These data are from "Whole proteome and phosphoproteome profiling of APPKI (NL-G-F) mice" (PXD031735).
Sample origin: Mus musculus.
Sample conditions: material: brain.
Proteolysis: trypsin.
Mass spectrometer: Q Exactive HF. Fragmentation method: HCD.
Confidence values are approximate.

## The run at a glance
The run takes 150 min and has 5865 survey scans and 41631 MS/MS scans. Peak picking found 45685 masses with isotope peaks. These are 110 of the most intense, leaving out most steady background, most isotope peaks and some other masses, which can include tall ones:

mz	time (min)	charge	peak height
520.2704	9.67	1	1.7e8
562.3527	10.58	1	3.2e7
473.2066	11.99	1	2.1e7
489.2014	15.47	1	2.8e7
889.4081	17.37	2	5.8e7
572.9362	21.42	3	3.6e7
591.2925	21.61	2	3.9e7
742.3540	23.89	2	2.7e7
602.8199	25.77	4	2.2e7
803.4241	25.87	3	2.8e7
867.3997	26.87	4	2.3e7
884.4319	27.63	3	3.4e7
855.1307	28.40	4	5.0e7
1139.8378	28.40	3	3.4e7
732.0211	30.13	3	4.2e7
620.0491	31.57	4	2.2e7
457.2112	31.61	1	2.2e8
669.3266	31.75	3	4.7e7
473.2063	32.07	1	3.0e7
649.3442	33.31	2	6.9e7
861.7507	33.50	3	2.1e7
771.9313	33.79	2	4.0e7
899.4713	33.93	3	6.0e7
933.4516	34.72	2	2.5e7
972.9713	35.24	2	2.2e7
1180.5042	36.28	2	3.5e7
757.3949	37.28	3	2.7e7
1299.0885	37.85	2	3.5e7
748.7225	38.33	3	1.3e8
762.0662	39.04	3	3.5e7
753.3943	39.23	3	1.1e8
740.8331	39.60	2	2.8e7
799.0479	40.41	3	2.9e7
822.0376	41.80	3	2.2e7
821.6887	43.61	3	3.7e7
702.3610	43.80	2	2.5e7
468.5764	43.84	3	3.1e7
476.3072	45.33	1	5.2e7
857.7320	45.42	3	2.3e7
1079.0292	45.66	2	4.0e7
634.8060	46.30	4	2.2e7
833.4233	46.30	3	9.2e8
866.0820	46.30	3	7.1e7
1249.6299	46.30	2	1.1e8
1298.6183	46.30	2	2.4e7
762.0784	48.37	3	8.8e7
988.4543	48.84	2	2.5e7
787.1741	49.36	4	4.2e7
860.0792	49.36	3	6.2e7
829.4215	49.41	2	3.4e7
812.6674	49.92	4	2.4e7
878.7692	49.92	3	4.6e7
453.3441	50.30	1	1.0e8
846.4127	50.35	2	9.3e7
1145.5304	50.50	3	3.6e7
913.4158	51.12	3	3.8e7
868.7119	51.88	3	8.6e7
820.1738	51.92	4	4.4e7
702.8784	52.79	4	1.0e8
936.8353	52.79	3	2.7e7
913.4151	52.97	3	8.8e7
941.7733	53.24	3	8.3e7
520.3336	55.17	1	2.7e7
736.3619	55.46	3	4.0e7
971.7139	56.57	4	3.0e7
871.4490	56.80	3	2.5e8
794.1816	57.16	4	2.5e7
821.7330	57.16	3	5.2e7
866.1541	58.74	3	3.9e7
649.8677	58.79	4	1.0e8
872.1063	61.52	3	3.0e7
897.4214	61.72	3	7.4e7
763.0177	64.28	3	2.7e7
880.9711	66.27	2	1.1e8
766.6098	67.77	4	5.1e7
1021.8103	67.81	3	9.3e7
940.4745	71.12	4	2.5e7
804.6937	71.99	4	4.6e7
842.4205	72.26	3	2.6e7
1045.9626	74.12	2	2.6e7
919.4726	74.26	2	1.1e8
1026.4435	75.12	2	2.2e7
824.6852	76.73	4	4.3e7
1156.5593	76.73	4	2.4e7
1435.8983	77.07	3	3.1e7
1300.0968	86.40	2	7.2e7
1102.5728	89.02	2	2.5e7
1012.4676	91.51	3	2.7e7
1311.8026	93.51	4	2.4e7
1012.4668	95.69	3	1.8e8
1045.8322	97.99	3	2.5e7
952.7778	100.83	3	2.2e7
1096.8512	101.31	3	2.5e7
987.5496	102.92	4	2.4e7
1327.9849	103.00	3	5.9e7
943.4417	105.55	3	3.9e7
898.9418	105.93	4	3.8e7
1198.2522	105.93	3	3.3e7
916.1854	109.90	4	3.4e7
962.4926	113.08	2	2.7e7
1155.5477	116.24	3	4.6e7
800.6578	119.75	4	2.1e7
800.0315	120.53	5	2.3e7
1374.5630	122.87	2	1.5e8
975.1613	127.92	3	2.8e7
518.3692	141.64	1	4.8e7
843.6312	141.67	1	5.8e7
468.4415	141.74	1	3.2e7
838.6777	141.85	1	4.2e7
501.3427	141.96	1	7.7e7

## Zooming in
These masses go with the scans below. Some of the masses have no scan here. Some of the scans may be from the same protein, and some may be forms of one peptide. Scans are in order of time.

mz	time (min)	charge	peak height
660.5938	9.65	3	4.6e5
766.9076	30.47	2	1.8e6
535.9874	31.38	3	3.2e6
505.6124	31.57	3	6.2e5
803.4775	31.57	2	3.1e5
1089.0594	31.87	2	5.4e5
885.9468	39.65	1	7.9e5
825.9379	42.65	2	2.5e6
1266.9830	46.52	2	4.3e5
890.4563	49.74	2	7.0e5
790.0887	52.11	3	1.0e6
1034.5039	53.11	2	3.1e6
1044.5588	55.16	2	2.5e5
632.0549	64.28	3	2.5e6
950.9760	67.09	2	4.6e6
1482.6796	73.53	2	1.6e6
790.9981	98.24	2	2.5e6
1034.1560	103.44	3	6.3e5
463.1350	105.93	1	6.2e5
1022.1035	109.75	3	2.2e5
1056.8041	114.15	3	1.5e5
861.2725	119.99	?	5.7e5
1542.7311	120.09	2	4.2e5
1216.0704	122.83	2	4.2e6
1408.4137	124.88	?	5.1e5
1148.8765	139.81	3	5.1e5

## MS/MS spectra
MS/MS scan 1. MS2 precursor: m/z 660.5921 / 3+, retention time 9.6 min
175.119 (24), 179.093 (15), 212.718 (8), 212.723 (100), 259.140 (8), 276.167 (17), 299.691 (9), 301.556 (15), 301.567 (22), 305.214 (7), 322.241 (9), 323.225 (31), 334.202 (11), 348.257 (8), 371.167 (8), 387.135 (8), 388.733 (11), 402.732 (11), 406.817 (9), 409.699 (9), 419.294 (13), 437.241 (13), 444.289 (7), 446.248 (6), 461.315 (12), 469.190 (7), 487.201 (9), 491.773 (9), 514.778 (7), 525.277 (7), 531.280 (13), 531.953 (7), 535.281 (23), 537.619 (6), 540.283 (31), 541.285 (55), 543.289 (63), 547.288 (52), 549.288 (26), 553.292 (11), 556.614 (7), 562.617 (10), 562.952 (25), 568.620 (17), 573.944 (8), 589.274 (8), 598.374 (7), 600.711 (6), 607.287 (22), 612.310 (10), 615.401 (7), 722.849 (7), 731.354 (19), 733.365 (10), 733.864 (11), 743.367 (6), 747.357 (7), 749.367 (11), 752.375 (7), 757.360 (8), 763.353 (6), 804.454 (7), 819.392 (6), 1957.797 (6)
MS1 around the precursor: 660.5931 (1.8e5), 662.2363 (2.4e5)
Fragment annotation:
y1 +R 175.119
y2 +T 276.167
b1 +[TMTpro]-R 461.315
b2 +H 598.374
b2++ 299.691
y2-NH3 259.140
y5-H3PO4 589.274
b3-H2O 747.357
b3-H3PO4++ 334.202
b4-H3PO4 804.454
b4-H3PO4++ 402.732
b5-H3PO4++ 446.248
b6-H3PO4++ 514.778
whole tag 305.214
Interpretation: [TMTpro]-RHS[Phospho]HSHS[Phospho]PM[Oxidation]S[Phospho]TR (70%); alternatively [TMTpro]-RHS[Phospho]HS[Phospho]HS[Phospho]PM[Oxidation]STR (10%); alternatively something unlisted (20%)
These differ only in where the modification sits.

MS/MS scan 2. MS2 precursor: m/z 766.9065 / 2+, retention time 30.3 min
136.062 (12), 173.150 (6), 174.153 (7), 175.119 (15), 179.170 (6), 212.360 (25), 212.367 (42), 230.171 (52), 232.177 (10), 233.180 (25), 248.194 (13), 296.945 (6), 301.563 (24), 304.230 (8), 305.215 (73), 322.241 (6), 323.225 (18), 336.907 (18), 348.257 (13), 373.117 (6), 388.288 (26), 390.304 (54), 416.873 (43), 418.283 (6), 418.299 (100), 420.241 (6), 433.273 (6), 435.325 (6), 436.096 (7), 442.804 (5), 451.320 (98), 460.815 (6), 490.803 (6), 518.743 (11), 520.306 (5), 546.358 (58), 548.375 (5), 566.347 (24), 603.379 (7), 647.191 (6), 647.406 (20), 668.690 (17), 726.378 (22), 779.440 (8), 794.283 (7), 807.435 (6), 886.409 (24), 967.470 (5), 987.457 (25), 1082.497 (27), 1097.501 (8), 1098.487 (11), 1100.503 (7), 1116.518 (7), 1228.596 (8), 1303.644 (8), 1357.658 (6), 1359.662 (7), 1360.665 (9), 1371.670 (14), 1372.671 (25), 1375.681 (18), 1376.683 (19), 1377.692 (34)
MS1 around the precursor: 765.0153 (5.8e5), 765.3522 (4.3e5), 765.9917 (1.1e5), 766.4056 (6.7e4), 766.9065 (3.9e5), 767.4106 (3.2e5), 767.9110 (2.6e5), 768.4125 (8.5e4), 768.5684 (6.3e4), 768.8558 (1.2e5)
Fragment annotation:
y1 +K[TMTpro] 451.320
y2 +D 566.347
y3 +C[Carbamidomethyl] 726.378
y4 +C[Carbamidomethyl] 886.409
y5 +T 987.457
b1 +[TMTpro]-L 418.299
b2 +Q 546.358
b3 +T 647.406
b4 +C[Carbamidomethyl] 807.435
b5 +C[Carbamidomethyl] 967.470
b6 +D 1082.497
y6-H2O 1097.501
y6-NH3 1098.487
a1 390.304
a4 779.440
internal-C[Carbamidomethyl]C[Carbamidomethyl]D 436.096
whole tag 305.215
Interpretation: [TMTpro]-LQTC[Carbamidomethyl]C[Carbamidomethyl]DK[TMTpro] (99%)

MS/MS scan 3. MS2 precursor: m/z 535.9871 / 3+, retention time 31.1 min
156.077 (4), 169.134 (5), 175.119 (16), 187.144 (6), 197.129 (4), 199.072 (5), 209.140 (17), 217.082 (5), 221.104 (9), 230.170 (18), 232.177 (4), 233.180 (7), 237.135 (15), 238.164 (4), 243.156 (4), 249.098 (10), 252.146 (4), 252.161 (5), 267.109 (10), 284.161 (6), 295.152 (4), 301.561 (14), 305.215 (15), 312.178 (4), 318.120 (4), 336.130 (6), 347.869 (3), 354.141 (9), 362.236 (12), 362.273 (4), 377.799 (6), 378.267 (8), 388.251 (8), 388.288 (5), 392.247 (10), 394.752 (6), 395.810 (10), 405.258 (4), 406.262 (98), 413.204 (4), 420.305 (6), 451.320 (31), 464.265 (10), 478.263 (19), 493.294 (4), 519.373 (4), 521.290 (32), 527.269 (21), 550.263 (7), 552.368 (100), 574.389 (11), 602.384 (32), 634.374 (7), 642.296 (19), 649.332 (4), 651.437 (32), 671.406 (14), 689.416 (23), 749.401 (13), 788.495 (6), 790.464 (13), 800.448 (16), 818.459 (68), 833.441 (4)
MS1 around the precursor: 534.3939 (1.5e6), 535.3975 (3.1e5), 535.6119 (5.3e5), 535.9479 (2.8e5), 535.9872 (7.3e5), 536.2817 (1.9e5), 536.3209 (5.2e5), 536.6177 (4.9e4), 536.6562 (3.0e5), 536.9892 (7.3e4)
Fragment annotation:
y1 +K[TMTpro] 451.320
y2 +T 552.368
y3 +V 651.437
y4 +H 788.495
y4++ 394.752
b1 +[TMTpro]-T 406.262
b3 +PV 602.384
b4 +S 689.416
b5 +E 818.459
b6++ +H 478.263
b4-H2O 671.406
b5-H2O 800.448
a1 378.267
a3 574.389
a5 790.464
internal-PV-CO 169.134
internal-PV 197.129
internal-SE-H2O 199.072
internal-HV-CO 209.140
internal-SE 217.082
internal-HV 237.135
internal-EH-H2O 249.098
internal-EH 267.109
internal-PVS 284.161
internal-SEH-H2O 336.130
internal-SEH 354.141
internal-PVSE 413.204
internal-PVSEH 550.263
internal-PVSEHV 649.332
whole tag 305.215
Interpretation: [TMTpro]-TPVSEHVTK[TMTpro] (99%)
Probable co-eluting peptide: [TMTpro]-SELDTIDSQHR/3 at m/z 535.61, with y1 175.119, y2 312.178, b2 521.290, y4 527.269, b3 634.374, y5 642.296, b4 749.401

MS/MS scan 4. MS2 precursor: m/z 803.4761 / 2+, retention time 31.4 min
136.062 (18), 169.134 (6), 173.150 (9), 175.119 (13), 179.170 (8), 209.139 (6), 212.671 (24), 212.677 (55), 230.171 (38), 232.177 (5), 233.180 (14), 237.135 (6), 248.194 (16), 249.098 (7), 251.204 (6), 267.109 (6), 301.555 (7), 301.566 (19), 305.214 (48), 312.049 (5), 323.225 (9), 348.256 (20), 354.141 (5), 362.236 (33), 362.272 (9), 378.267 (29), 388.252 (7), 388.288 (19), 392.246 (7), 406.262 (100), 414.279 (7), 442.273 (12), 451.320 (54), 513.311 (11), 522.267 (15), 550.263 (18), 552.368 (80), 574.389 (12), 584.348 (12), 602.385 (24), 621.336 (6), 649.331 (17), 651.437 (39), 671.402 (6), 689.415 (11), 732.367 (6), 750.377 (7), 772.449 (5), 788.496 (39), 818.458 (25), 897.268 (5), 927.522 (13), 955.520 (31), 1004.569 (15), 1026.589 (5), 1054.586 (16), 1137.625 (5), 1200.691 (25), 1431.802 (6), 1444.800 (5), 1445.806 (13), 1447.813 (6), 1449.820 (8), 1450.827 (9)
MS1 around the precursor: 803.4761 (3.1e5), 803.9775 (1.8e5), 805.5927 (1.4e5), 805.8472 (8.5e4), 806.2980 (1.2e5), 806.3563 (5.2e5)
The same neutral mass as scan 3, at another charge and at about the same time. Recurring here: scan 3's b1, b3, b4, b5, y1, y2, y3 and y4.
Fragment annotation:
y1 +K[TMTpro] 451.320
y2 +T 552.368
y3 +V 651.437
y4 +H 788.496
y6 +SE 1004.569
y8 +PV 1200.691
b1 +[TMTpro]-T 406.262
b3 +PV 602.385
b4 +S 689.415
b5 +E 818.458
b6 +H 955.520
b7 +V 1054.586
b4-H2O 671.402
b8-H2O 1137.625
a1 378.267
a3 574.389
a6 927.522
a7 1026.589
internal-HV-CO 209.139
internal-HV 237.135
internal-EH-H2O 249.098
internal-EH 267.109
internal-SEH 354.141
internal-PVSEH 550.263
internal-PVSEHV 649.331
whole tag 305.214
Interpretation: [TMTpro]-TPVSEHVTK[TMTpro] (99%)

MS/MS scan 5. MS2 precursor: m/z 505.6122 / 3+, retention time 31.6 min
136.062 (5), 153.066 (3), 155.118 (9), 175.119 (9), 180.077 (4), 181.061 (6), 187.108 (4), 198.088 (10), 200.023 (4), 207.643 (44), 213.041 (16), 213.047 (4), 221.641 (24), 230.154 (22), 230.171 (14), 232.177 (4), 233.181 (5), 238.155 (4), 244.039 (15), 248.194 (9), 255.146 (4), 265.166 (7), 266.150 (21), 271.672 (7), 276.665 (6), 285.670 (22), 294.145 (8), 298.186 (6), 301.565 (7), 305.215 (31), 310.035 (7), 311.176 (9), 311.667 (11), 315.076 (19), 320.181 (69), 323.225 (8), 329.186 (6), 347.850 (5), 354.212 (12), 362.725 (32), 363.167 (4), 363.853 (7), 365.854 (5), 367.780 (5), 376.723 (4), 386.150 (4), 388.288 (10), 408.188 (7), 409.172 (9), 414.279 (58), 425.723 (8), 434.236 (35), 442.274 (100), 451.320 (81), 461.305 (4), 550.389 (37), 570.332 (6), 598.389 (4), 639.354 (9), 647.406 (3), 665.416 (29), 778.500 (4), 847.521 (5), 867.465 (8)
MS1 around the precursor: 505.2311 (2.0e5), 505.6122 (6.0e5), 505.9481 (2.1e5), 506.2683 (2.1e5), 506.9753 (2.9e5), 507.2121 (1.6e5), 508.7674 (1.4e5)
Fragment annotation:
y1 +K[TMTpro] 451.320
y2 +V 550.389
y3 +D 665.416
y4 +I 778.500
b1 +[TMTpro]-H 442.274
b1++ 221.641
b2 +Q 570.332
b2++ 285.670
y3-H2O 647.406
y5-H3PO4 847.521
b2-H2O++ 276.665
b3-H3PO4 639.354
b3-H3PO4++ 320.181
b4-H3PO4++ 376.723
b5-H3PO4 867.465
b5-H3PO4++ 434.236
a1 414.279
whole tag 305.215
Interpretation: [TMTpro]-HQS[Phospho]IDVK[TMTpro] (99%)

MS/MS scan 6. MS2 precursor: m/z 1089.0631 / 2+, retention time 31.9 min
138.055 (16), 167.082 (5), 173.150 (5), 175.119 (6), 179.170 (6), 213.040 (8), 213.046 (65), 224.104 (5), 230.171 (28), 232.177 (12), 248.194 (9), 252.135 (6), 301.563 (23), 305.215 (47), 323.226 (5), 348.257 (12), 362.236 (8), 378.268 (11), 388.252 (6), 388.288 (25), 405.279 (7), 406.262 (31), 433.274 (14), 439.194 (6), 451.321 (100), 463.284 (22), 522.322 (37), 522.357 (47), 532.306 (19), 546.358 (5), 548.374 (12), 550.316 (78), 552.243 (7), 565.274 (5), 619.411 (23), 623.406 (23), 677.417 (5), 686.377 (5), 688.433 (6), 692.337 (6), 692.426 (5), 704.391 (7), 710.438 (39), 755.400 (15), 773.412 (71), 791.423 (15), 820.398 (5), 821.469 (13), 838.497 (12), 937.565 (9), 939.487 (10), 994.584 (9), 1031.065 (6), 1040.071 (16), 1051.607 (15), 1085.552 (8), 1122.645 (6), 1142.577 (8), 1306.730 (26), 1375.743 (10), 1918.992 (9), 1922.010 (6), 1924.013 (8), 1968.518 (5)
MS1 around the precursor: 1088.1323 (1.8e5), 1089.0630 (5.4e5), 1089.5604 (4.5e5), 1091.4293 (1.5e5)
Fragment annotation:
y1 +K[TMTpro] 451.321
y2 +A 522.357
y3 +T 623.406
y4 +S 710.438
y5 +Q 838.497
y6 +V 937.565
y7 +G 994.584
y8 +G 1051.607
y9 +A 1122.645
y11 +PS 1306.730
b1 +[TMTpro]-T 406.262
b2 +G 463.284
b3 +S 550.316
b5 +PG 704.391
y4-H2O 692.426
y5-NH3 821.469
y12-H3PO4 1375.743
b3-H2O 532.306
b5-H2O 686.377
b6-H3PO4 773.412
b10-H3PO4 1085.552
b11-H3PO4 1142.577
a1 378.268
a3 522.322
prec-H3PO4++ 1040.071
whole tag 305.215
Interpretation: [TMTpro]-TGSPGS[Phospho]PSAGGVQSTAK[TMTpro] (90%); alternatively [TMTpro]-TGSPGSPS[Phospho]AGGVQSTAK[TMTpro] (10%)
These differ only in where the modification sits.

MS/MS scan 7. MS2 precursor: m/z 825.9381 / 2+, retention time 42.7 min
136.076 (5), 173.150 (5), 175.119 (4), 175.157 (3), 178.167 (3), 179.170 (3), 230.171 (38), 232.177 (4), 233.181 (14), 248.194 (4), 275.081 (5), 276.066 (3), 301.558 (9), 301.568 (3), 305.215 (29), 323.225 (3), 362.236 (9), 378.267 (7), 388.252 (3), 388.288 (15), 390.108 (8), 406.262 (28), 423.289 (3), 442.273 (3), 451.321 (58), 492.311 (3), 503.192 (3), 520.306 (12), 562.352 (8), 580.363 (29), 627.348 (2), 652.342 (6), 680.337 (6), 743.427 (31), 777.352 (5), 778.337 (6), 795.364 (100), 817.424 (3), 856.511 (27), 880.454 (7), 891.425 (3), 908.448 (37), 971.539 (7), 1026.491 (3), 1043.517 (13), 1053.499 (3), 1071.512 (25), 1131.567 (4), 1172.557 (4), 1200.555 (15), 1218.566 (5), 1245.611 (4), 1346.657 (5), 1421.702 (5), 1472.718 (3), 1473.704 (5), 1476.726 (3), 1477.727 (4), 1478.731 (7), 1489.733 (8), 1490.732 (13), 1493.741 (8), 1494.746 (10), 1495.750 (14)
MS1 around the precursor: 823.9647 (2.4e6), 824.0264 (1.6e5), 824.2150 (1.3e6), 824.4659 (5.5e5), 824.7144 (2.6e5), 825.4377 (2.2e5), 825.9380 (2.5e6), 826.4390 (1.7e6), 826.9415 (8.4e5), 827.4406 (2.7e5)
Fragment annotation:
y1 +K[TMTpro] 451.321
y2 +E 580.363
y3 +Y 743.427
y4 +L 856.511
y5 +D 971.539
y6 +C[Carbamidomethyl] 1131.567
y7 +N 1245.611
b1 +[TMTpro]-T 406.262
b2 +N 520.306
b3 +C[Carbamidomethyl] 680.337
b4 +D 795.364
b5 +L 908.448
b6 +Y 1071.512
b7 +E 1200.555
y2-H2O 562.352
b4-H2O 777.352
b4-NH3 778.337
b5-NH3 891.425
b6-H2O 1053.499
a1 378.267
a2 492.311
a3 652.342
a5 880.454
a6 1043.517
a7 1172.557
prec-NH3++ 817.424
internal-NC[Carbamidomethyl] 275.081
internal-C[Carbamidomethyl]D 276.066
internal-NC[Carbamidomethyl]D 390.108
internal-NC[Carbamidomethyl]DL 503.192
imm(Y) 136.076
whole tag 305.215
Interpretation: [TMTpro]-TNC[Carbamidomethyl]DLYEK[TMTpro] (99%)

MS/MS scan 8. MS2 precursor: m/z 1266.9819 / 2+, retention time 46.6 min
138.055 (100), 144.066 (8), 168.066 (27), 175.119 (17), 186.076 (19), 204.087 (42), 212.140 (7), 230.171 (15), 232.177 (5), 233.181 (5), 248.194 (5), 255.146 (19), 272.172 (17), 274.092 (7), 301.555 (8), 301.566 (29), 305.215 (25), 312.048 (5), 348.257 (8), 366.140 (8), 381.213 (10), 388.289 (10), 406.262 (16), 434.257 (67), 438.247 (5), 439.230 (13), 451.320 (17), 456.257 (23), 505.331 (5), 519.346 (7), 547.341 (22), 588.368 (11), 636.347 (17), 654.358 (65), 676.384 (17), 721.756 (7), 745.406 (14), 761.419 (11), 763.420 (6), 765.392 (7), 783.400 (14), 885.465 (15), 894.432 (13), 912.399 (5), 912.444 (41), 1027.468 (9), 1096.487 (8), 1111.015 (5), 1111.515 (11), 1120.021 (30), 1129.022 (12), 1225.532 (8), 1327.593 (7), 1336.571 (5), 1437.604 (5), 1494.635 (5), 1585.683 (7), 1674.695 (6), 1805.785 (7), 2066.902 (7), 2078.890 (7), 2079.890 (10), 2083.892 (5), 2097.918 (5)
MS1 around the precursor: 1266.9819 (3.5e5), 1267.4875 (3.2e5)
Fragment annotation:
y1 +R 175.119
y2 +P 272.172
y4 +PS 456.257
y6 +PT 654.358
y7 +E 783.400
y8 +E 912.444
y9 +D 1027.468
b1 +[TMTpro]-E 434.257
b2 +L 547.341
b3 +E 676.384
y2-NH3 255.146
y4-H2O 438.247
y4-NH3 439.230
y6-H2O 636.347
y7-H2O 765.392
y8-H2O 894.432
y10-H3PO4 1096.487
y11-H3PO4 1225.532
b4-H3PO4 745.406
a1 406.262
a2 519.346
whole tag 305.215
Interpretation: [TMTpro]-ELES[Phospho]GT[Phospho]EES[Phospho]DEEPTPSPR (75%); alternatively something unlisted (25%)

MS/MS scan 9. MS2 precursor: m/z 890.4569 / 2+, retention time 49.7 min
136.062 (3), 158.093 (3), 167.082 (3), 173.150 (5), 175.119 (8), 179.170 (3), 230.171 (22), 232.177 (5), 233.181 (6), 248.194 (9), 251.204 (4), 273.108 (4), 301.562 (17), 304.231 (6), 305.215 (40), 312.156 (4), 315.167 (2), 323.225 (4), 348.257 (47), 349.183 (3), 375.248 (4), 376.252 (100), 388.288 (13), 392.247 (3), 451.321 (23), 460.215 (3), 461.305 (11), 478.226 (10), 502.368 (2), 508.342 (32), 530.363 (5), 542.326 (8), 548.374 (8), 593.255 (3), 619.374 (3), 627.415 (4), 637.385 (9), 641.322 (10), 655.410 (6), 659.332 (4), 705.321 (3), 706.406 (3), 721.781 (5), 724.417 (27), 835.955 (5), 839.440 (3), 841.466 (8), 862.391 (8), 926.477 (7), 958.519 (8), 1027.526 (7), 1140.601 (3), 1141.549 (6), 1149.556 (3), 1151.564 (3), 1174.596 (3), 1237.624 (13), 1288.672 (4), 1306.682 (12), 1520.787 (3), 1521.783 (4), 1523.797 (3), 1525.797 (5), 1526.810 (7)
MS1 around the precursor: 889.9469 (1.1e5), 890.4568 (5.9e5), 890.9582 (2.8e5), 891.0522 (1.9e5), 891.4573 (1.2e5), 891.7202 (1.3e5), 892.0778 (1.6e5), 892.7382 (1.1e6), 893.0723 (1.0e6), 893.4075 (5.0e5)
Fragment annotation:
y1 +K[TMTpro] 451.321
y2 +G 508.342
y3 +E 637.385
y4 +S 724.417
y5 +D 839.440
y6 +S 926.477
y7 +T 1027.526
y8 +L 1140.601
b1 +[TMTpro]-A 376.252
y3-H2O 619.374
y4-H2O 706.406
y10-H3PO4 1306.682
b3-H3PO4 542.326
b4-H3PO4 655.410
b7-H3PO4 958.519
b9-H3PO4 1174.596
a1 348.257
prec-H3PO4++ 841.466
whole tag 305.215
Interpretation: [TMTpro]-APS[Phospho]LTSDSEGK[TMTpro] (99%)

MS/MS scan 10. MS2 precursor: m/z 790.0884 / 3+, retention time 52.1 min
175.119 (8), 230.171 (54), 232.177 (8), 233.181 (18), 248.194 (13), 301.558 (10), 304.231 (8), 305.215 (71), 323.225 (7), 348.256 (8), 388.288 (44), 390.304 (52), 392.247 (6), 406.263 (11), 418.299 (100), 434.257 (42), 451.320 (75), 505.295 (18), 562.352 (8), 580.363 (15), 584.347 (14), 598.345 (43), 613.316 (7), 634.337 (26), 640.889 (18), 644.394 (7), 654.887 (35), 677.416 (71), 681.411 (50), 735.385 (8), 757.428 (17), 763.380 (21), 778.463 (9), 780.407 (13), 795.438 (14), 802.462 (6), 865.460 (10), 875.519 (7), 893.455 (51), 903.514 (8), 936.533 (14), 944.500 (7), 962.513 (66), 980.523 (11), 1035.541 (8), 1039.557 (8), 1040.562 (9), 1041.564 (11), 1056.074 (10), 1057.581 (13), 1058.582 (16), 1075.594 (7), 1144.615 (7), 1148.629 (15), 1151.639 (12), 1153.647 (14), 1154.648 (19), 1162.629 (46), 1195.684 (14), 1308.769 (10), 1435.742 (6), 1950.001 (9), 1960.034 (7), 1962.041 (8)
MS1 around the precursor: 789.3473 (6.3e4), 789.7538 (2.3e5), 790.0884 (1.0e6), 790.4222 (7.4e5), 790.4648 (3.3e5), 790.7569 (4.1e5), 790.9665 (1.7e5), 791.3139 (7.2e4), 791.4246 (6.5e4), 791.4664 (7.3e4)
Fragment annotation:
y1 +K[TMTpro] 451.320
y2 +E 580.363
y3 +T 681.411
b1 +[TMTpro]-E 434.257
b2 +A 505.295
b3 +E 634.337
b4 +E 763.380
b5 +K[TMTpro] 1195.684
b5++ 598.345
b6 +L 1308.769
b6++ 654.887
y2-H2O 562.352
y5-H3PO4 865.460
y6-H3PO4 962.513
y7-H3PO4 1075.594
b9-H3PO4++ 795.438
a1 406.263
a4 735.385
prec-H3PO4+++ 757.428
whole tag 305.215
Interpretation: [TMTpro]-EAEEK[TMTpro]LPS[Phospho]DTEK[TMTpro] (99%)
Probable co-eluting peptide: [TMTpro]-LPEGTTPEK[TMTpro]/2 at m/z 790.47, with b3 644.394, y3 677.416, y4 778.463, b5 802.462, b6 903.514, y6 936.533, y8 1162.629

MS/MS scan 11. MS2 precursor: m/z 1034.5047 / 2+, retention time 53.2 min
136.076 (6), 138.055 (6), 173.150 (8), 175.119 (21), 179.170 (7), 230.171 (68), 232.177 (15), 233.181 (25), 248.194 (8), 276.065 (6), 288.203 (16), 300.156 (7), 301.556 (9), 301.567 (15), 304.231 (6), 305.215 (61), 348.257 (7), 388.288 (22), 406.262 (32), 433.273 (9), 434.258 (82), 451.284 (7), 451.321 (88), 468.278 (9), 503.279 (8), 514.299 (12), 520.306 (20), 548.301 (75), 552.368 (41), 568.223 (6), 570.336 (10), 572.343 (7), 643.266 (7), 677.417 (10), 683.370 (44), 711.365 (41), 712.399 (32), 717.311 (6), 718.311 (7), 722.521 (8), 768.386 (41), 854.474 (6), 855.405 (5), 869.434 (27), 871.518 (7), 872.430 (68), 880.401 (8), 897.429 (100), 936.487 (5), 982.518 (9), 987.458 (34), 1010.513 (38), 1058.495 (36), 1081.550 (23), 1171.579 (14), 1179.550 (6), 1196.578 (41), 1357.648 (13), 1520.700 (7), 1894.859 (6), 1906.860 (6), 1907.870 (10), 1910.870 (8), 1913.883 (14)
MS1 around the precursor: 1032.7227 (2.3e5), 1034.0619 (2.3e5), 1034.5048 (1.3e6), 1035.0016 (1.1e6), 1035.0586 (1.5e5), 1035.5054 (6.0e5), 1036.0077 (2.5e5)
Fragment annotation:
y1 +K[TMTpro] 451.321
y2 +T 552.368
y3 +C[Carbamidomethyl] 712.399
y4 +C[Carbamidomethyl] 872.430
y5 +D 987.458
y6 +A 1058.495
y7 +L 1171.579
y9 +GE 1357.648
y10 +Y 1520.700
b1 +[TMTpro]-E 434.258
b2 +N 548.301
b3 +Y 711.365
b4 +G 768.386
b5 +E 897.429
b6 +L 1010.513
b7 +A 1081.550
b8 +D 1196.578
y4-NH3 855.405
b5-NH3 880.401
b8-NH3 1179.550
a1 406.262
a2 520.306
a3 683.370
a5 869.434
a6 982.518
internal-DC[Carbamidomethyl] 276.065
internal-GEL 300.156
imm(Y) 136.076
whole tag 305.215
Interpretation: [TMTpro]-ENYGELADC[Carbamidomethyl]C[Carbamidomethyl]TK[TMTpro] (99%)

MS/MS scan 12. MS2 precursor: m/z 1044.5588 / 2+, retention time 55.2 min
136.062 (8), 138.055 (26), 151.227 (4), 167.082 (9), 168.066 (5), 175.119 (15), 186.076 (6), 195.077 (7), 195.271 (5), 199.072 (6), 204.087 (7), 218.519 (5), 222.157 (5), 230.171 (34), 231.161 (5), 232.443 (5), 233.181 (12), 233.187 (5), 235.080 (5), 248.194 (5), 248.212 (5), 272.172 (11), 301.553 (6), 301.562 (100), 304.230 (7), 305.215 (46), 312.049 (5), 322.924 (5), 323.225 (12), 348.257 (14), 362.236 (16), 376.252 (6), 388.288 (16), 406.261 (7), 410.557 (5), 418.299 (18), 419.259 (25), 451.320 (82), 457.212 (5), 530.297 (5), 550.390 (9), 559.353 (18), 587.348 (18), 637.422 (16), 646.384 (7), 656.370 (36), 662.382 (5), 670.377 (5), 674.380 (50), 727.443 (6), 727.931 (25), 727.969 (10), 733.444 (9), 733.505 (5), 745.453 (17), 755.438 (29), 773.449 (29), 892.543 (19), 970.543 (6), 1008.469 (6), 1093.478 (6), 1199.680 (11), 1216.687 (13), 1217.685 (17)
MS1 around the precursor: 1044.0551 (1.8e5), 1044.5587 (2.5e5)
Fragment annotation:
y1 +K[TMTpro] 451.320
y2 +V 550.390
y3 +S 637.422
y6 +PGT 892.543
b1 +[TMTpro]-G 362.236
b2 +G 419.259
b4 +PA 587.348
b5 +S 674.380
b6 +V 773.449
y10-H3PO4 1216.687
b5-H2O 656.370
b6-H2O 755.438
a4 559.353
a5 646.384
a6 745.453
whole tag 305.215
y10-H3PO4 isotope 1217.685
Interpretation: [TMTpro]-GGPASVPSAS[Phospho]PGTSVK[TMTpro] at M+1 (70%); alternatively [TMTpro]-GGPASVPS[Phospho]ASPGTSVK[TMTpro] at M+1 (25%)
These differ only in where the modification sits.

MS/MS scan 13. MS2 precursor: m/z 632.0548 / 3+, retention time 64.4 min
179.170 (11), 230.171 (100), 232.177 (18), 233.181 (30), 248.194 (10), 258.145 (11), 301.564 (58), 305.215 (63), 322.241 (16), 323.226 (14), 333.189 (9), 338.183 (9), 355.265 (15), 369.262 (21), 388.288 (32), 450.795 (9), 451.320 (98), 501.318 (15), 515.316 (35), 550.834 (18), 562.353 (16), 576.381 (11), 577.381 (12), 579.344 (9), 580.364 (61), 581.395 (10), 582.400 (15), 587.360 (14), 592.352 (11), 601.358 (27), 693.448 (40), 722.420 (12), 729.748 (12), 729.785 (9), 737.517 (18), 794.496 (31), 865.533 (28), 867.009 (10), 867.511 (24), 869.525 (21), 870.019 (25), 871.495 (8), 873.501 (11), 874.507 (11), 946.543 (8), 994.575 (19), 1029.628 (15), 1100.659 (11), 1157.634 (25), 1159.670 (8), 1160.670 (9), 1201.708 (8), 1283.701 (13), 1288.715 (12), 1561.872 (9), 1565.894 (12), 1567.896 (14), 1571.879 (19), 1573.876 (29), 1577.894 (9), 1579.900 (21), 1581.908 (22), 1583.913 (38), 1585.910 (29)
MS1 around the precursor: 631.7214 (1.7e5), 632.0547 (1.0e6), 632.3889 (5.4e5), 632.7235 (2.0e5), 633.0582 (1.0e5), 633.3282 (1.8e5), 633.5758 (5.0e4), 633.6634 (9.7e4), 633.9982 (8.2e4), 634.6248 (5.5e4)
Fragment annotation:
y1 +K[TMTpro] 451.320
y2 +E 580.364
y3 +L 693.448
y4 +T 794.496
y5 +A 865.533
y6 +E 994.575
y7 +Y 1157.634
b1 +[TMTpro]-K[TMTpro] 737.517
b1++ 369.262
b2++ +Y 450.795
b3 +E 1029.628
b3++ 515.316
b4 +A 1100.659
b4++ 550.834
b5 +T 1201.708
b5++ 601.358
b7++ +LE 722.420
y2-H2O 562.353
b5-H2O++ 592.352
whole tag 305.215
Interpretation: [TMTpro]-K[TMTpro]YEATLEK[TMTpro] (99%)

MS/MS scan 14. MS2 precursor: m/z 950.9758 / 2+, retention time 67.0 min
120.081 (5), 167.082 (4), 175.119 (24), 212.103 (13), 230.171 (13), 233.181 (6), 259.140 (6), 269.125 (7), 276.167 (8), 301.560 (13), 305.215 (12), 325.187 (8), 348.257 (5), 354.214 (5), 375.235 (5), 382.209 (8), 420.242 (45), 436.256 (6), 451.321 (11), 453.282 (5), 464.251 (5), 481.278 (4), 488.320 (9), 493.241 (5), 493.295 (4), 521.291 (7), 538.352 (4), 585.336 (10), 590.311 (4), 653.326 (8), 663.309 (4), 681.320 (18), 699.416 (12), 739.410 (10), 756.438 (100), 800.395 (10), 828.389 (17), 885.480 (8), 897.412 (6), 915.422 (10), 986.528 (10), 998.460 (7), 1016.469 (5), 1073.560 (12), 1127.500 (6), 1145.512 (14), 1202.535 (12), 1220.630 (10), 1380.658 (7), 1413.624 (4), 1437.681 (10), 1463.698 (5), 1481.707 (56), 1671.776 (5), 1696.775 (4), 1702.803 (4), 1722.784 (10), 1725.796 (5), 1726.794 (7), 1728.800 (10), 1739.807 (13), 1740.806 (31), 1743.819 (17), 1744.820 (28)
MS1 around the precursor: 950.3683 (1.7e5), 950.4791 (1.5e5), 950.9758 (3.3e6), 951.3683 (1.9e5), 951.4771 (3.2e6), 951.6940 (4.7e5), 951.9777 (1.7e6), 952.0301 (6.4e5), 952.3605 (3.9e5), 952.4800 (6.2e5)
Fragment annotation:
y1 +R 175.119
y2 +T 276.167
y3 +V 375.235
y4 +L 488.320
y6 +PN 699.416
y7 +G 756.438
y8 +E 885.480
y9 +T 986.528
y10 +S 1073.560
y11 +F 1220.630
y12 +C[Carbamidomethyl] 1380.658
y13 +T 1481.707
b1 +[TMTpro]-D 420.242
b2 +T 521.291
b3 +C[Carbamidomethyl] 681.320
b4 +F 828.389
b5 +S 915.422
b6 +T 1016.469
b7 +E 1145.512
b8 +G 1202.535
b10 +PN 1413.624
y2-NH3 259.140
y5-NH3 585.336
y7-NH3 739.410
y13-H2O 1463.698
b3-H2O 663.309
b5-H2O 897.412
b6-H2O 998.460
b7-H2O 1127.500
a2 493.295
a3 653.326
a4 800.395
internal-PN 212.103
internal-GPN 269.125
internal-PNL 325.187
internal-GPNL 382.209
imm(F) 120.081
whole tag 305.215
Interpretation: [TMTpro]-DTC[Carbamidomethyl]FSTEGPNLVTR (99%)

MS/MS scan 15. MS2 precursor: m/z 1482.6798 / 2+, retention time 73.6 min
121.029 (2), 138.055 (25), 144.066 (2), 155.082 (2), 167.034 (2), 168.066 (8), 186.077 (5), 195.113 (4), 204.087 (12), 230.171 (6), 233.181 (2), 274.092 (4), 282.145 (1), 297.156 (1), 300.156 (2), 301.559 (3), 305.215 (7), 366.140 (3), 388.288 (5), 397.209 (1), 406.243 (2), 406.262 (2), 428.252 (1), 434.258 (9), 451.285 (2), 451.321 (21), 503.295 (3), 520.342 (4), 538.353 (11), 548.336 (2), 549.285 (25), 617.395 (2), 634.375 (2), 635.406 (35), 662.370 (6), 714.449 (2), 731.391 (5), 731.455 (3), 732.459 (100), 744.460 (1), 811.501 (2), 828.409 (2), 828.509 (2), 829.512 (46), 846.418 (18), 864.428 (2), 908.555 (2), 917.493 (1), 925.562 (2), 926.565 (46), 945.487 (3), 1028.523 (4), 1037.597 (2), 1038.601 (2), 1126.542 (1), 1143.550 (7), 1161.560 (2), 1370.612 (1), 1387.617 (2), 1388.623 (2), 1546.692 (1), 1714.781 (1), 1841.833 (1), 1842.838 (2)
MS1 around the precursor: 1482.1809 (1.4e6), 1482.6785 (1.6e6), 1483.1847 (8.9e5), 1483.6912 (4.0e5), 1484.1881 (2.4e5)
Fragment annotation:
y1 +K[TMTpro] 451.321
y2 +S 538.353
y3 +P 635.406
y4 +P 732.459
y5 +P 829.512
y6 +P 926.565
b1 +[TMTpro]-E 434.258
b2 +D 549.285
b3 +L 662.370
b5 +SD 864.428
y2-H2O 520.342
y3-H2O 617.395
y4-H2O 714.449
y5-H2O 811.501
y6-H2O 908.555
y7-NH3 1037.597
b4-H2O 731.391
b5-H2O 846.418
b6-H2O 945.487
b8-H3PO4 1161.560
a1 406.262
a3 634.375
internal-GP 155.082
internal-PP 195.113
internal-PPS 282.145
internal-PAQ 297.156
whole tag 305.215
y7-NH3 isotope 1038.601
Interpretation: [TMTpro]-EDLSDVT[Phospho]DEDT[Phospho]GPAQPPPPSK[TMTpro] at M+1 (50%); alternatively [TMTpro]-EDLS[Phospho]DVTDEDT[Phospho]GPAQPPPPSK[TMTpro] at M+1 (50%)
These differ only in where the modification sits.

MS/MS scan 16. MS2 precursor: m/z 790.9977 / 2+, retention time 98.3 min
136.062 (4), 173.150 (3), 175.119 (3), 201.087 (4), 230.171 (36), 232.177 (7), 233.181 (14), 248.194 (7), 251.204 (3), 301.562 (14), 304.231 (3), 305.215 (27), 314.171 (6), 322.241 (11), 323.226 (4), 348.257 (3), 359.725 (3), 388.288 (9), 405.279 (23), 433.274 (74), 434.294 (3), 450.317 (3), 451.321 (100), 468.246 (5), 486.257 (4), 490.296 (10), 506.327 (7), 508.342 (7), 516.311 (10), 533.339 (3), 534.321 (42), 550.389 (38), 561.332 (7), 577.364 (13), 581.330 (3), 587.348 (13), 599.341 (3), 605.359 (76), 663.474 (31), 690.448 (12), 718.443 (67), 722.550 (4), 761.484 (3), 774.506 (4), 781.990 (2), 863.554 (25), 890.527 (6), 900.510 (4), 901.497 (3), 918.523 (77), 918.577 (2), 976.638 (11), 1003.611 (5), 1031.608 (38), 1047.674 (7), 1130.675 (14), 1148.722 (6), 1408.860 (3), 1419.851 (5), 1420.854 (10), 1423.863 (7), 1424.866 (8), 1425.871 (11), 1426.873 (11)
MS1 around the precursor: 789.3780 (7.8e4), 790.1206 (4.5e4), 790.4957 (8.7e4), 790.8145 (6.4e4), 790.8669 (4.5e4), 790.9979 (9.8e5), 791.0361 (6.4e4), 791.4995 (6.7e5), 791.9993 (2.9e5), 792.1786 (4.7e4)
Fragment annotation:
y1 +K[TMTpro] 451.321
y2 +V 550.389
y3 +L 663.474
y5 +AE 863.554
y6 +L 976.638
y7 +A 1047.674
y8 +T 1148.722
b1 +[TMTpro]-Q 433.274
b2 +T 534.321
b3 +A 605.359
b4 +L 718.443
b6 +AE 918.523
b7 +L 1031.608
b8 +V 1130.675
y1-NH3 434.294
y4-H2O 774.506
b2-H2O 516.311
b3-H2O 587.348
b6-H2O 900.510
b6-NH3 901.497
a1 405.279
a2 506.327
a3 577.364
a4 690.448
a6 890.527
a7 1003.611
prec-H2O++ 781.990
internal-AE 201.087
internal-LAE 314.171
whole tag 305.215
Interpretation: [TMTpro]-QTALAELVK[TMTpro] (99%)

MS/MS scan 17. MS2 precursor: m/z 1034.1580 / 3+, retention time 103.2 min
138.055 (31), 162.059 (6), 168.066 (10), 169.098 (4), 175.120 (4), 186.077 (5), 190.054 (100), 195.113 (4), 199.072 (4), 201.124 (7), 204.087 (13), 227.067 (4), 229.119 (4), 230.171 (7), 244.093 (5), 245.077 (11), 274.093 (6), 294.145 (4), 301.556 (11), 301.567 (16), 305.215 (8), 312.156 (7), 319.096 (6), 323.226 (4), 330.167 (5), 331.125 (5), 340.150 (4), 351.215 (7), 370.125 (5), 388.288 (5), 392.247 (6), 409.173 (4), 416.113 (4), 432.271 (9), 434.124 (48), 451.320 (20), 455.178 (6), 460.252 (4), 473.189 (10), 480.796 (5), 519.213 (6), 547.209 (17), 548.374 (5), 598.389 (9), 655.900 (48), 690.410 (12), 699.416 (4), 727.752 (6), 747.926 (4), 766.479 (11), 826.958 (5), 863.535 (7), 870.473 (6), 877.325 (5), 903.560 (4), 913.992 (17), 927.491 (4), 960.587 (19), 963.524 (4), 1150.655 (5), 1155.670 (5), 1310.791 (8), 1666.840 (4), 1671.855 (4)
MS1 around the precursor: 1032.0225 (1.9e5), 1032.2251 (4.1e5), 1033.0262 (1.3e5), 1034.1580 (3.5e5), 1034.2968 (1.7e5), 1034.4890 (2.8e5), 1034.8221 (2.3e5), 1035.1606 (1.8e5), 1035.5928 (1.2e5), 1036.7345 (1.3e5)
Fragment annotation:
y1 +K[TMTpro] 451.320
y2 +F 598.389
y4 +PA 766.479
y5 +P 863.535
y5++ 432.271
y6 +P 960.587
y6++ 480.796
y9 +PPR 1310.791
y9++ 655.900
b1 +[Acetyl]-M[Oxidation] 190.054
b2 +E 319.096
b3 +D 434.124
b4 +I 547.209
b7 +DQS 877.325
y10-H3PO4++ 690.410
y11-H3PO4++ 747.926
y13-H3PO4++ 826.958
y14-H3PO4++ 870.473
y15-H3PO4++ 913.992
y16-H3PO4++ 963.524
b3-CH4SO 370.125
b3-H2O 416.113
a1 162.059
a4 519.213
internal-PA 169.098
internal-PP 195.113
internal-SL 201.124
internal-ED-H2O 227.067
internal-DI 229.119
internal-DQ 244.093
internal-ED 245.077
internal-DQS 331.125
internal-PPR 351.215
internal-EDID 473.189
whole tag 305.215
Interpretation: [Acetyl]-M[Oxidation]EDIDQSSLVSSSADS[Phospho]PPRPPPAFK[TMTpro] (98%)

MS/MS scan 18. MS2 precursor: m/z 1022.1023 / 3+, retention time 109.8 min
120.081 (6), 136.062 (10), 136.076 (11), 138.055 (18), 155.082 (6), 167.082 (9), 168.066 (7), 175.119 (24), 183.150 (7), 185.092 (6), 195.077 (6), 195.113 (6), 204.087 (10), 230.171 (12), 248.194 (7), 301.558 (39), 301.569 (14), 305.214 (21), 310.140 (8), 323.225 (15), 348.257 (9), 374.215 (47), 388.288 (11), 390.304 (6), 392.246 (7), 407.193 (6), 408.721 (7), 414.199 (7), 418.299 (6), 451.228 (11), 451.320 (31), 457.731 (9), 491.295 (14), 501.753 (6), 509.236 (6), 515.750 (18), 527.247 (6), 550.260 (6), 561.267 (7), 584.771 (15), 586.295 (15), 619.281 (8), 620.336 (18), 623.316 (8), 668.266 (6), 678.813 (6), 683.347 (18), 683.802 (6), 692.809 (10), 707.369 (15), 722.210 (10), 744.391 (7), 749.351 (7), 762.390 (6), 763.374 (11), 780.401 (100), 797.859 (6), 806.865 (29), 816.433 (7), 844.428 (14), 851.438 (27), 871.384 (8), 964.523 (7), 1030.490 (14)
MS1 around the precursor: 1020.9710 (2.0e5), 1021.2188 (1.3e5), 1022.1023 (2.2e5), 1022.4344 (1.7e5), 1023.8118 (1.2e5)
Fragment annotation:
y1 +R 175.119
y3 +AQ 374.215
y5 +PD 586.295
y6 +P 683.347
y7 +P 780.401
y8 +A 851.438
y9 +L 964.523
b1 +[TMTpro]-W 491.295
b2 +E 620.336
b3 +S 707.369
b4 +H 844.428
b5++ +G 451.228
b6 +E 1030.490
b6++ 515.750
y7-H2O 762.390
y7-NH3 763.374
b7-H3PO4++ 550.260
a4 816.433
internal-PP 195.113
internal-PPD 310.140
internal-PPPD 407.193
internal-PPDAQ 509.236
imm(Y) 136.076
whole tag 305.214
Interpretation: [TMTpro]-WESHGES[Phospho]SSELDEY[Phospho]LAPPPDAQR (30%); alternatively [TMTpro]-WESHGES[Phospho]SS[Phospho]ELDEYLAPPPDAQR (30%); alternatively [TMTpro]-WESHGES[Phospho]S[Phospho]SELDEYLAPPPDAQR (20%); alternatively [TMTpro]-WESHGESSS[Phospho]ELDEY[Phospho]LAPPPDAQR (5%)
These differ only in where the modification sits.

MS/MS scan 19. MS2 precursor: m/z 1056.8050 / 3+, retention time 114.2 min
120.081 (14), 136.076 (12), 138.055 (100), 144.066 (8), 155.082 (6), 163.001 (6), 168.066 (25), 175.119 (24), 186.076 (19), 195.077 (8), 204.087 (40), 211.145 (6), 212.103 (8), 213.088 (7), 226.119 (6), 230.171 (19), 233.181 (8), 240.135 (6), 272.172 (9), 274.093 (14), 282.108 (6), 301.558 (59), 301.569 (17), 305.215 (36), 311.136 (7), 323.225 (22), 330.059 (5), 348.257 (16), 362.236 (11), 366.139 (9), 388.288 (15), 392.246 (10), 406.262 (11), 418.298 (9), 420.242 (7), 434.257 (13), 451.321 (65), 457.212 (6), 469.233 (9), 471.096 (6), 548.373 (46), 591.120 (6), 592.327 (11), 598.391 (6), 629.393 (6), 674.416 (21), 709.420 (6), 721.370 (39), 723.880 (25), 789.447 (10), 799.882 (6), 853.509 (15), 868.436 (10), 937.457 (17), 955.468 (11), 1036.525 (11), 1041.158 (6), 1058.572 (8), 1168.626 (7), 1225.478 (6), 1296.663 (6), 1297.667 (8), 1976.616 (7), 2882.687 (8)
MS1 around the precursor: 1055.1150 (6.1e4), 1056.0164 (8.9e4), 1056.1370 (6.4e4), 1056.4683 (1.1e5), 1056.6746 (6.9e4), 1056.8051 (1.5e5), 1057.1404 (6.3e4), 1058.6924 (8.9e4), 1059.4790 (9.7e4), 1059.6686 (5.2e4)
Fragment annotation:
y1 +K[TMTpro] 451.321
y2 +P 548.373
b1 +[TMTpro]-E 434.257
b3 +SA 592.327
b4 +E 721.370
b5 +F 868.436
b6 +S 955.468
b9 +VLE 1296.663
y4-H3PO4 674.416
b6-H2O 937.457
b7-H2O 1036.525
a1 406.262
imm(F) 120.081
imm(Y) 136.076
whole tag 305.215
b9 isotope 1297.667
Interpretation: [TMTpro]-ESAEFSVLEYSEM[Oxidation]GSS[Phospho]FNGS[Phospho]PK[TMTpro] at M+2 (25%); alternatively [TMTpro]-ESAEFSVLEYSEM[Oxidation]GS[Phospho]SFNGS[Phospho]PK[TMTpro] at M+2 (25%); alternatively [TMTpro]-ESAEFSVLEYS[Phospho]EM[Oxidation]GSSFNGS[Phospho]PK[TMTpro] at M+2 (10%); alternatively [TMTpro]-ESAEFSVLEY[Phospho]SEM[Oxidation]GSSFNGS[Phospho]PK[TMTpro] at M+2 (10%); alternatively something unlisted (30%)
These differ only in where the modification sits.

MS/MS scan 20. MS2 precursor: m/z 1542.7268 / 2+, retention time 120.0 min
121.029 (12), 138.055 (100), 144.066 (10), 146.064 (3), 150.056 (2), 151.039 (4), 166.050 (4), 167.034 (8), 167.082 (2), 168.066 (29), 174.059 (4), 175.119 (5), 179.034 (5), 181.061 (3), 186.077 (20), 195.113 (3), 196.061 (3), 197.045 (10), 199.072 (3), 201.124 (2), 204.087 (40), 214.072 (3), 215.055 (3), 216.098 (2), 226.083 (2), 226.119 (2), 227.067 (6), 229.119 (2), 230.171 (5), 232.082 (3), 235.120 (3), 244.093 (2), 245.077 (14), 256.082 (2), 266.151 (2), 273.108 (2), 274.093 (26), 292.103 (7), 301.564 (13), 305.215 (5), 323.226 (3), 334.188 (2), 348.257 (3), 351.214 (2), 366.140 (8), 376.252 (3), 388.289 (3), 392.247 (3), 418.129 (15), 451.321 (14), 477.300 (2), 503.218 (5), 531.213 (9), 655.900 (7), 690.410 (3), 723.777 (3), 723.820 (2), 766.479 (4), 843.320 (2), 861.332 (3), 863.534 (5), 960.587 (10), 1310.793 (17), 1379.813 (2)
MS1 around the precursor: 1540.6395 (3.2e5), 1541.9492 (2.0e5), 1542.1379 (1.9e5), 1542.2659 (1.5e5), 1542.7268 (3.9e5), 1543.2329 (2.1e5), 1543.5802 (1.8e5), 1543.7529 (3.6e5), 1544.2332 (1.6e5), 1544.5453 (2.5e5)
Relative to scan 17, this peptide measures about 16.01 Da lighter. The peaks in common include that scan's y1, y4, y5, y6 and y9. Moved by the same mass: scan 17's b7 to 861.332.
Fragment annotation:
y1 +K[TMTpro] 451.321
y4 +PAF 766.479
y5 +P 863.534
y6 +P 960.587
y9 +PPR 1310.793
b1 +[Acetyl]-M 174.059
b3 +ED 418.129
b4 +I 531.213
b7 +DQS 861.332
y10-H3PO4 1379.813
b7-H2O 843.320
a1 146.064
a4 503.218
whole tag 305.215
Interpretation: [Acetyl]-MEDIDQSSLVSSSADS[Phospho]PPRPPPAFK[TMTpro] (90%)

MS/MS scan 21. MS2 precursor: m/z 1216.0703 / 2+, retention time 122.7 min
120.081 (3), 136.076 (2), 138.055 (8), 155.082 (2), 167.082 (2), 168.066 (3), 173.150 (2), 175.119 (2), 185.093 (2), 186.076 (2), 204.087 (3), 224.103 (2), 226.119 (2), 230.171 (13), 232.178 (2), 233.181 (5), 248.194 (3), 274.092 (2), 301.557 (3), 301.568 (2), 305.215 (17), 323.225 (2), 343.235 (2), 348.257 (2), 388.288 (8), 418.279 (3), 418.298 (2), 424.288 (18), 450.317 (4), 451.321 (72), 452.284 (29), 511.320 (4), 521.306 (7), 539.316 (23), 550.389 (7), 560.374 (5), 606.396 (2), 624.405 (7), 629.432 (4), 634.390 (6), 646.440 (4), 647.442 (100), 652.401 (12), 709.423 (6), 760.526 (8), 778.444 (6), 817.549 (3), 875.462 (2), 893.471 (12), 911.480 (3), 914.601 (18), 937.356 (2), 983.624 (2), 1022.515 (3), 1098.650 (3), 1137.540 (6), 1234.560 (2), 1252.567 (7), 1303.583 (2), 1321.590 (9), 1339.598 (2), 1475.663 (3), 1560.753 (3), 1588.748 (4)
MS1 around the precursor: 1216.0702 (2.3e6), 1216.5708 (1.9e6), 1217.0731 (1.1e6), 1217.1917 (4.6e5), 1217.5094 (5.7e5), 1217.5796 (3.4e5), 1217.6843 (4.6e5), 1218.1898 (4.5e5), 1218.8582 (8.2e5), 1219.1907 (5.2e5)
Fragment annotation:
y1 +K[TMTpro] 451.321
y2 +V 550.389
y3 +P 647.442
y4 +L 760.526
y5 +G 817.549
y6 +P 914.601
b1 +[TMTpro]-F 452.284
b2 +S 539.316
b3 +I 652.401
b4 +G 709.423
y3-H2O 629.432
y7-H3PO4 983.624
y8-H3PO4 1098.650
b2-H2O 521.306
b3-H2O 634.390
b5-H3PO4 778.444
b6-H3PO4 893.471
b7-H3PO4 1022.515
b8-H3PO4 1137.540
b9-H3PO4 1252.567
a1 424.288
a2 511.320
a3 624.405
internal-PG 155.082
imm(F) 120.081
whole tag 305.215
Interpretation: [TMTpro]-FSIGS[Phospho]DEDDS[Phospho]PGLPVK[TMTpro] (99%)

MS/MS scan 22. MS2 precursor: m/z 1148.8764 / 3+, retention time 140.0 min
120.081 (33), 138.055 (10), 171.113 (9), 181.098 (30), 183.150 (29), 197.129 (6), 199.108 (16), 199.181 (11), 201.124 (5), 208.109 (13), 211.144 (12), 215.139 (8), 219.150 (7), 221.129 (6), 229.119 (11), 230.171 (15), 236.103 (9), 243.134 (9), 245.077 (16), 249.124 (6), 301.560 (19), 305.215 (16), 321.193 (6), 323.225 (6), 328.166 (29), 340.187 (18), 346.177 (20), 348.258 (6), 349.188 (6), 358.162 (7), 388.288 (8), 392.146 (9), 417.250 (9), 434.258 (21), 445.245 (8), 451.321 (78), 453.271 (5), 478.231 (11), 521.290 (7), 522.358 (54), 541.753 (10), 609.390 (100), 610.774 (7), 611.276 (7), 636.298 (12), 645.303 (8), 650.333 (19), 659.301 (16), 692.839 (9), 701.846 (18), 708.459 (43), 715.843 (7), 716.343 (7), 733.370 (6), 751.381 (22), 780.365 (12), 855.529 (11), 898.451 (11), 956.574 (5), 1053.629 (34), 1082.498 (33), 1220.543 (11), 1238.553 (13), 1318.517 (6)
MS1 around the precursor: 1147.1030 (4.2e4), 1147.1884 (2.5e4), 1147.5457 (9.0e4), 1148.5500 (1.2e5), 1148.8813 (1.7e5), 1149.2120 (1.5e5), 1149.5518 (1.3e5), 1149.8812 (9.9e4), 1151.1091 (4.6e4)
Fragment annotation:
y1 +K[TMTpro] 451.321
y2 +A 522.358
y3 +S 609.390
y4 +V 708.459
y5 +F 855.529
y6 +T 956.574
y7 +P 1053.629
b1 +[TMTpro]-E 434.258
b2 +S 521.290
b3 +E 650.333
b4 +T 751.381
b5 +F 898.451
b4-H2O 733.370
b7-H3PO4 1082.498
internal-PT-CO 171.113
internal-PT-H2O 181.098
internal-PI-CO 183.150
internal-PT 199.108
internal-ID-CO 201.124
internal-PI 211.144
internal-IE-CO 215.139
internal-TF-CO 221.129
internal-ID 229.119
internal-IE 243.134
internal-DE 245.077
internal-TF 249.124
internal-FPT-H2O 328.166
internal-PIE 340.187
internal-FPT 346.177
internal-IDE 358.162
internal-DEF 392.146
internal-PTFV 445.245
internal-PIEI 453.271
imm(F) 120.081
whole tag 305.215
Interpretation: [TMTpro]-ESETFS[Phospho]DSS[Phospho]PIEIIDEFPTFVSAK[TMTpro] at M+1 (85%); alternatively [TMTpro]-ESETFS[Phospho]DS[Phospho]SPIEIIDEFPTFVSAK[TMTpro] at M+1 (10%)
These differ only in where the modification sits.

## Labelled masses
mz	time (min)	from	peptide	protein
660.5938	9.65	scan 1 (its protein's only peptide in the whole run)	[TMTpro]-RHS[Phospho]HSHS[Phospho]PM[Oxidation]S[Phospho]TR (site uncertain)	Tra2b (rests on one peptide)
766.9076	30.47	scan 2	[TMTpro]-LQTC[Carbamidomethyl]C[Carbamidomethyl]DK[TMTpro]	Alb
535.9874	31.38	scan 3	[TMTpro]-TPVSEHVTK[TMTpro]	Alb
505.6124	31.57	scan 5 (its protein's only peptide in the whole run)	[TMTpro]-HQS[Phospho]IDVK[TMTpro]	Ankrd34b (rests on one peptide)
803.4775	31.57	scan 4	[TMTpro]-TPVSEHVTK[TMTpro]	Alb
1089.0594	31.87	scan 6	[TMTpro]-TGSPGS[Phospho]PSAGGVQSTAK[TMTpro] (site uncertain)	Dync1li2
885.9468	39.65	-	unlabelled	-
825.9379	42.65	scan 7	[TMTpro]-TNC[Carbamidomethyl]DLYEK[TMTpro]	Alb
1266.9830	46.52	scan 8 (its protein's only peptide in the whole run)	[TMTpro]-ELES[Phospho]GT[Phospho]EES[Phospho]DEEPTPSPR (uncertain)	Map3k4, if the peptide is right (rests on one peptide)
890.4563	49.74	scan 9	[TMTpro]-APS[Phospho]LTSDSEGK[TMTpro]	Sec16a
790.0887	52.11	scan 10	[TMTpro]-EAEEK[TMTpro]LPS[Phospho]DTEK[TMTpro]	Rtn4
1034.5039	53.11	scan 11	[TMTpro]-ENYGELADC[Carbamidomethyl]C[Carbamidomethyl]TK[TMTpro]	Alb
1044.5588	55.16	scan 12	[TMTpro]-GGPASVPSAS[Phospho]PGTSVK[TMTpro] at M+1 (site uncertain)	Dync1li2
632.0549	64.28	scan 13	[TMTpro]-K[TMTpro]YEATLEK[TMTpro]	Alb
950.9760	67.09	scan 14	[TMTpro]-DTC[Carbamidomethyl]FSTEGPNLVTR	Alb
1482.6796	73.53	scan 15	[TMTpro]-EDLSDVT[Phospho]DEDT[Phospho]GPAQPPPPSK[TMTpro] at M+1 (site uncertain)	Rabl6
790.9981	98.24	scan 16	[TMTpro]-QTALAELVK[TMTpro]	Alb
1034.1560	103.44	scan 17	[Acetyl]-M[Oxidation]EDIDQSSLVSSSADS[Phospho]PPRPPPAFK[TMTpro]	Rtn4
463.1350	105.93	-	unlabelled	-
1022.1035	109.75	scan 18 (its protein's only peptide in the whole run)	[TMTpro]-WESHGES[Phospho]SSELDEY[Phospho]LAPPPDAQR (site uncertain)	Nacad (rests on one peptide)
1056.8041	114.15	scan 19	[TMTpro]-ESAEFSVLEYSEM[Oxidation]GSS[Phospho]FNGS[Phospho]PK[TMTpro] at M+2 (only a guess)	Rtn4, if the peptide is right
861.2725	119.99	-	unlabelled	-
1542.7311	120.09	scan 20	[Acetyl]-MEDIDQSSLVSSSADS[Phospho]PPRPPPAFK[TMTpro]	Rtn4
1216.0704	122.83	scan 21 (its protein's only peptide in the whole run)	[TMTpro]-FSIGS[Phospho]DEDDS[Phospho]PGLPVK[TMTpro]	Slc4a3 (rests on one peptide)
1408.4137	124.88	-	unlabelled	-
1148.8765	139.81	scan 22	[TMTpro]-ESETFS[Phospho]DSS[Phospho]PIEIIDEFPTFVSAK[TMTpro] at M+1 (site uncertain)	Rtn4

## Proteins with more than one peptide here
- Scans 2, 3, 4, 7, 11, 13, 14 and 16: 7 peptides of Albumin (Alb, P07724). These scans cover residues 106-117, 299-305, 376-383, 414-421, 491-499, 550-558 and 589-602 of its 608 residues.
- Scans 6 and 12: 2 peptides of Cytoplasmic dynein 1 light intermediate chain 2 (Dync1li2, Q6PDL0). These scans cover residues 398-413 and 441-457 of its 492 residues.
- Scans 10, 17, 20 and 22: 3 peptides of Reticulon-4 (Rtn4, Q99P72). These scans cover residues 1-25, 831-854 and 946-957 of its 1162 residues. Scan 19 may belong here too.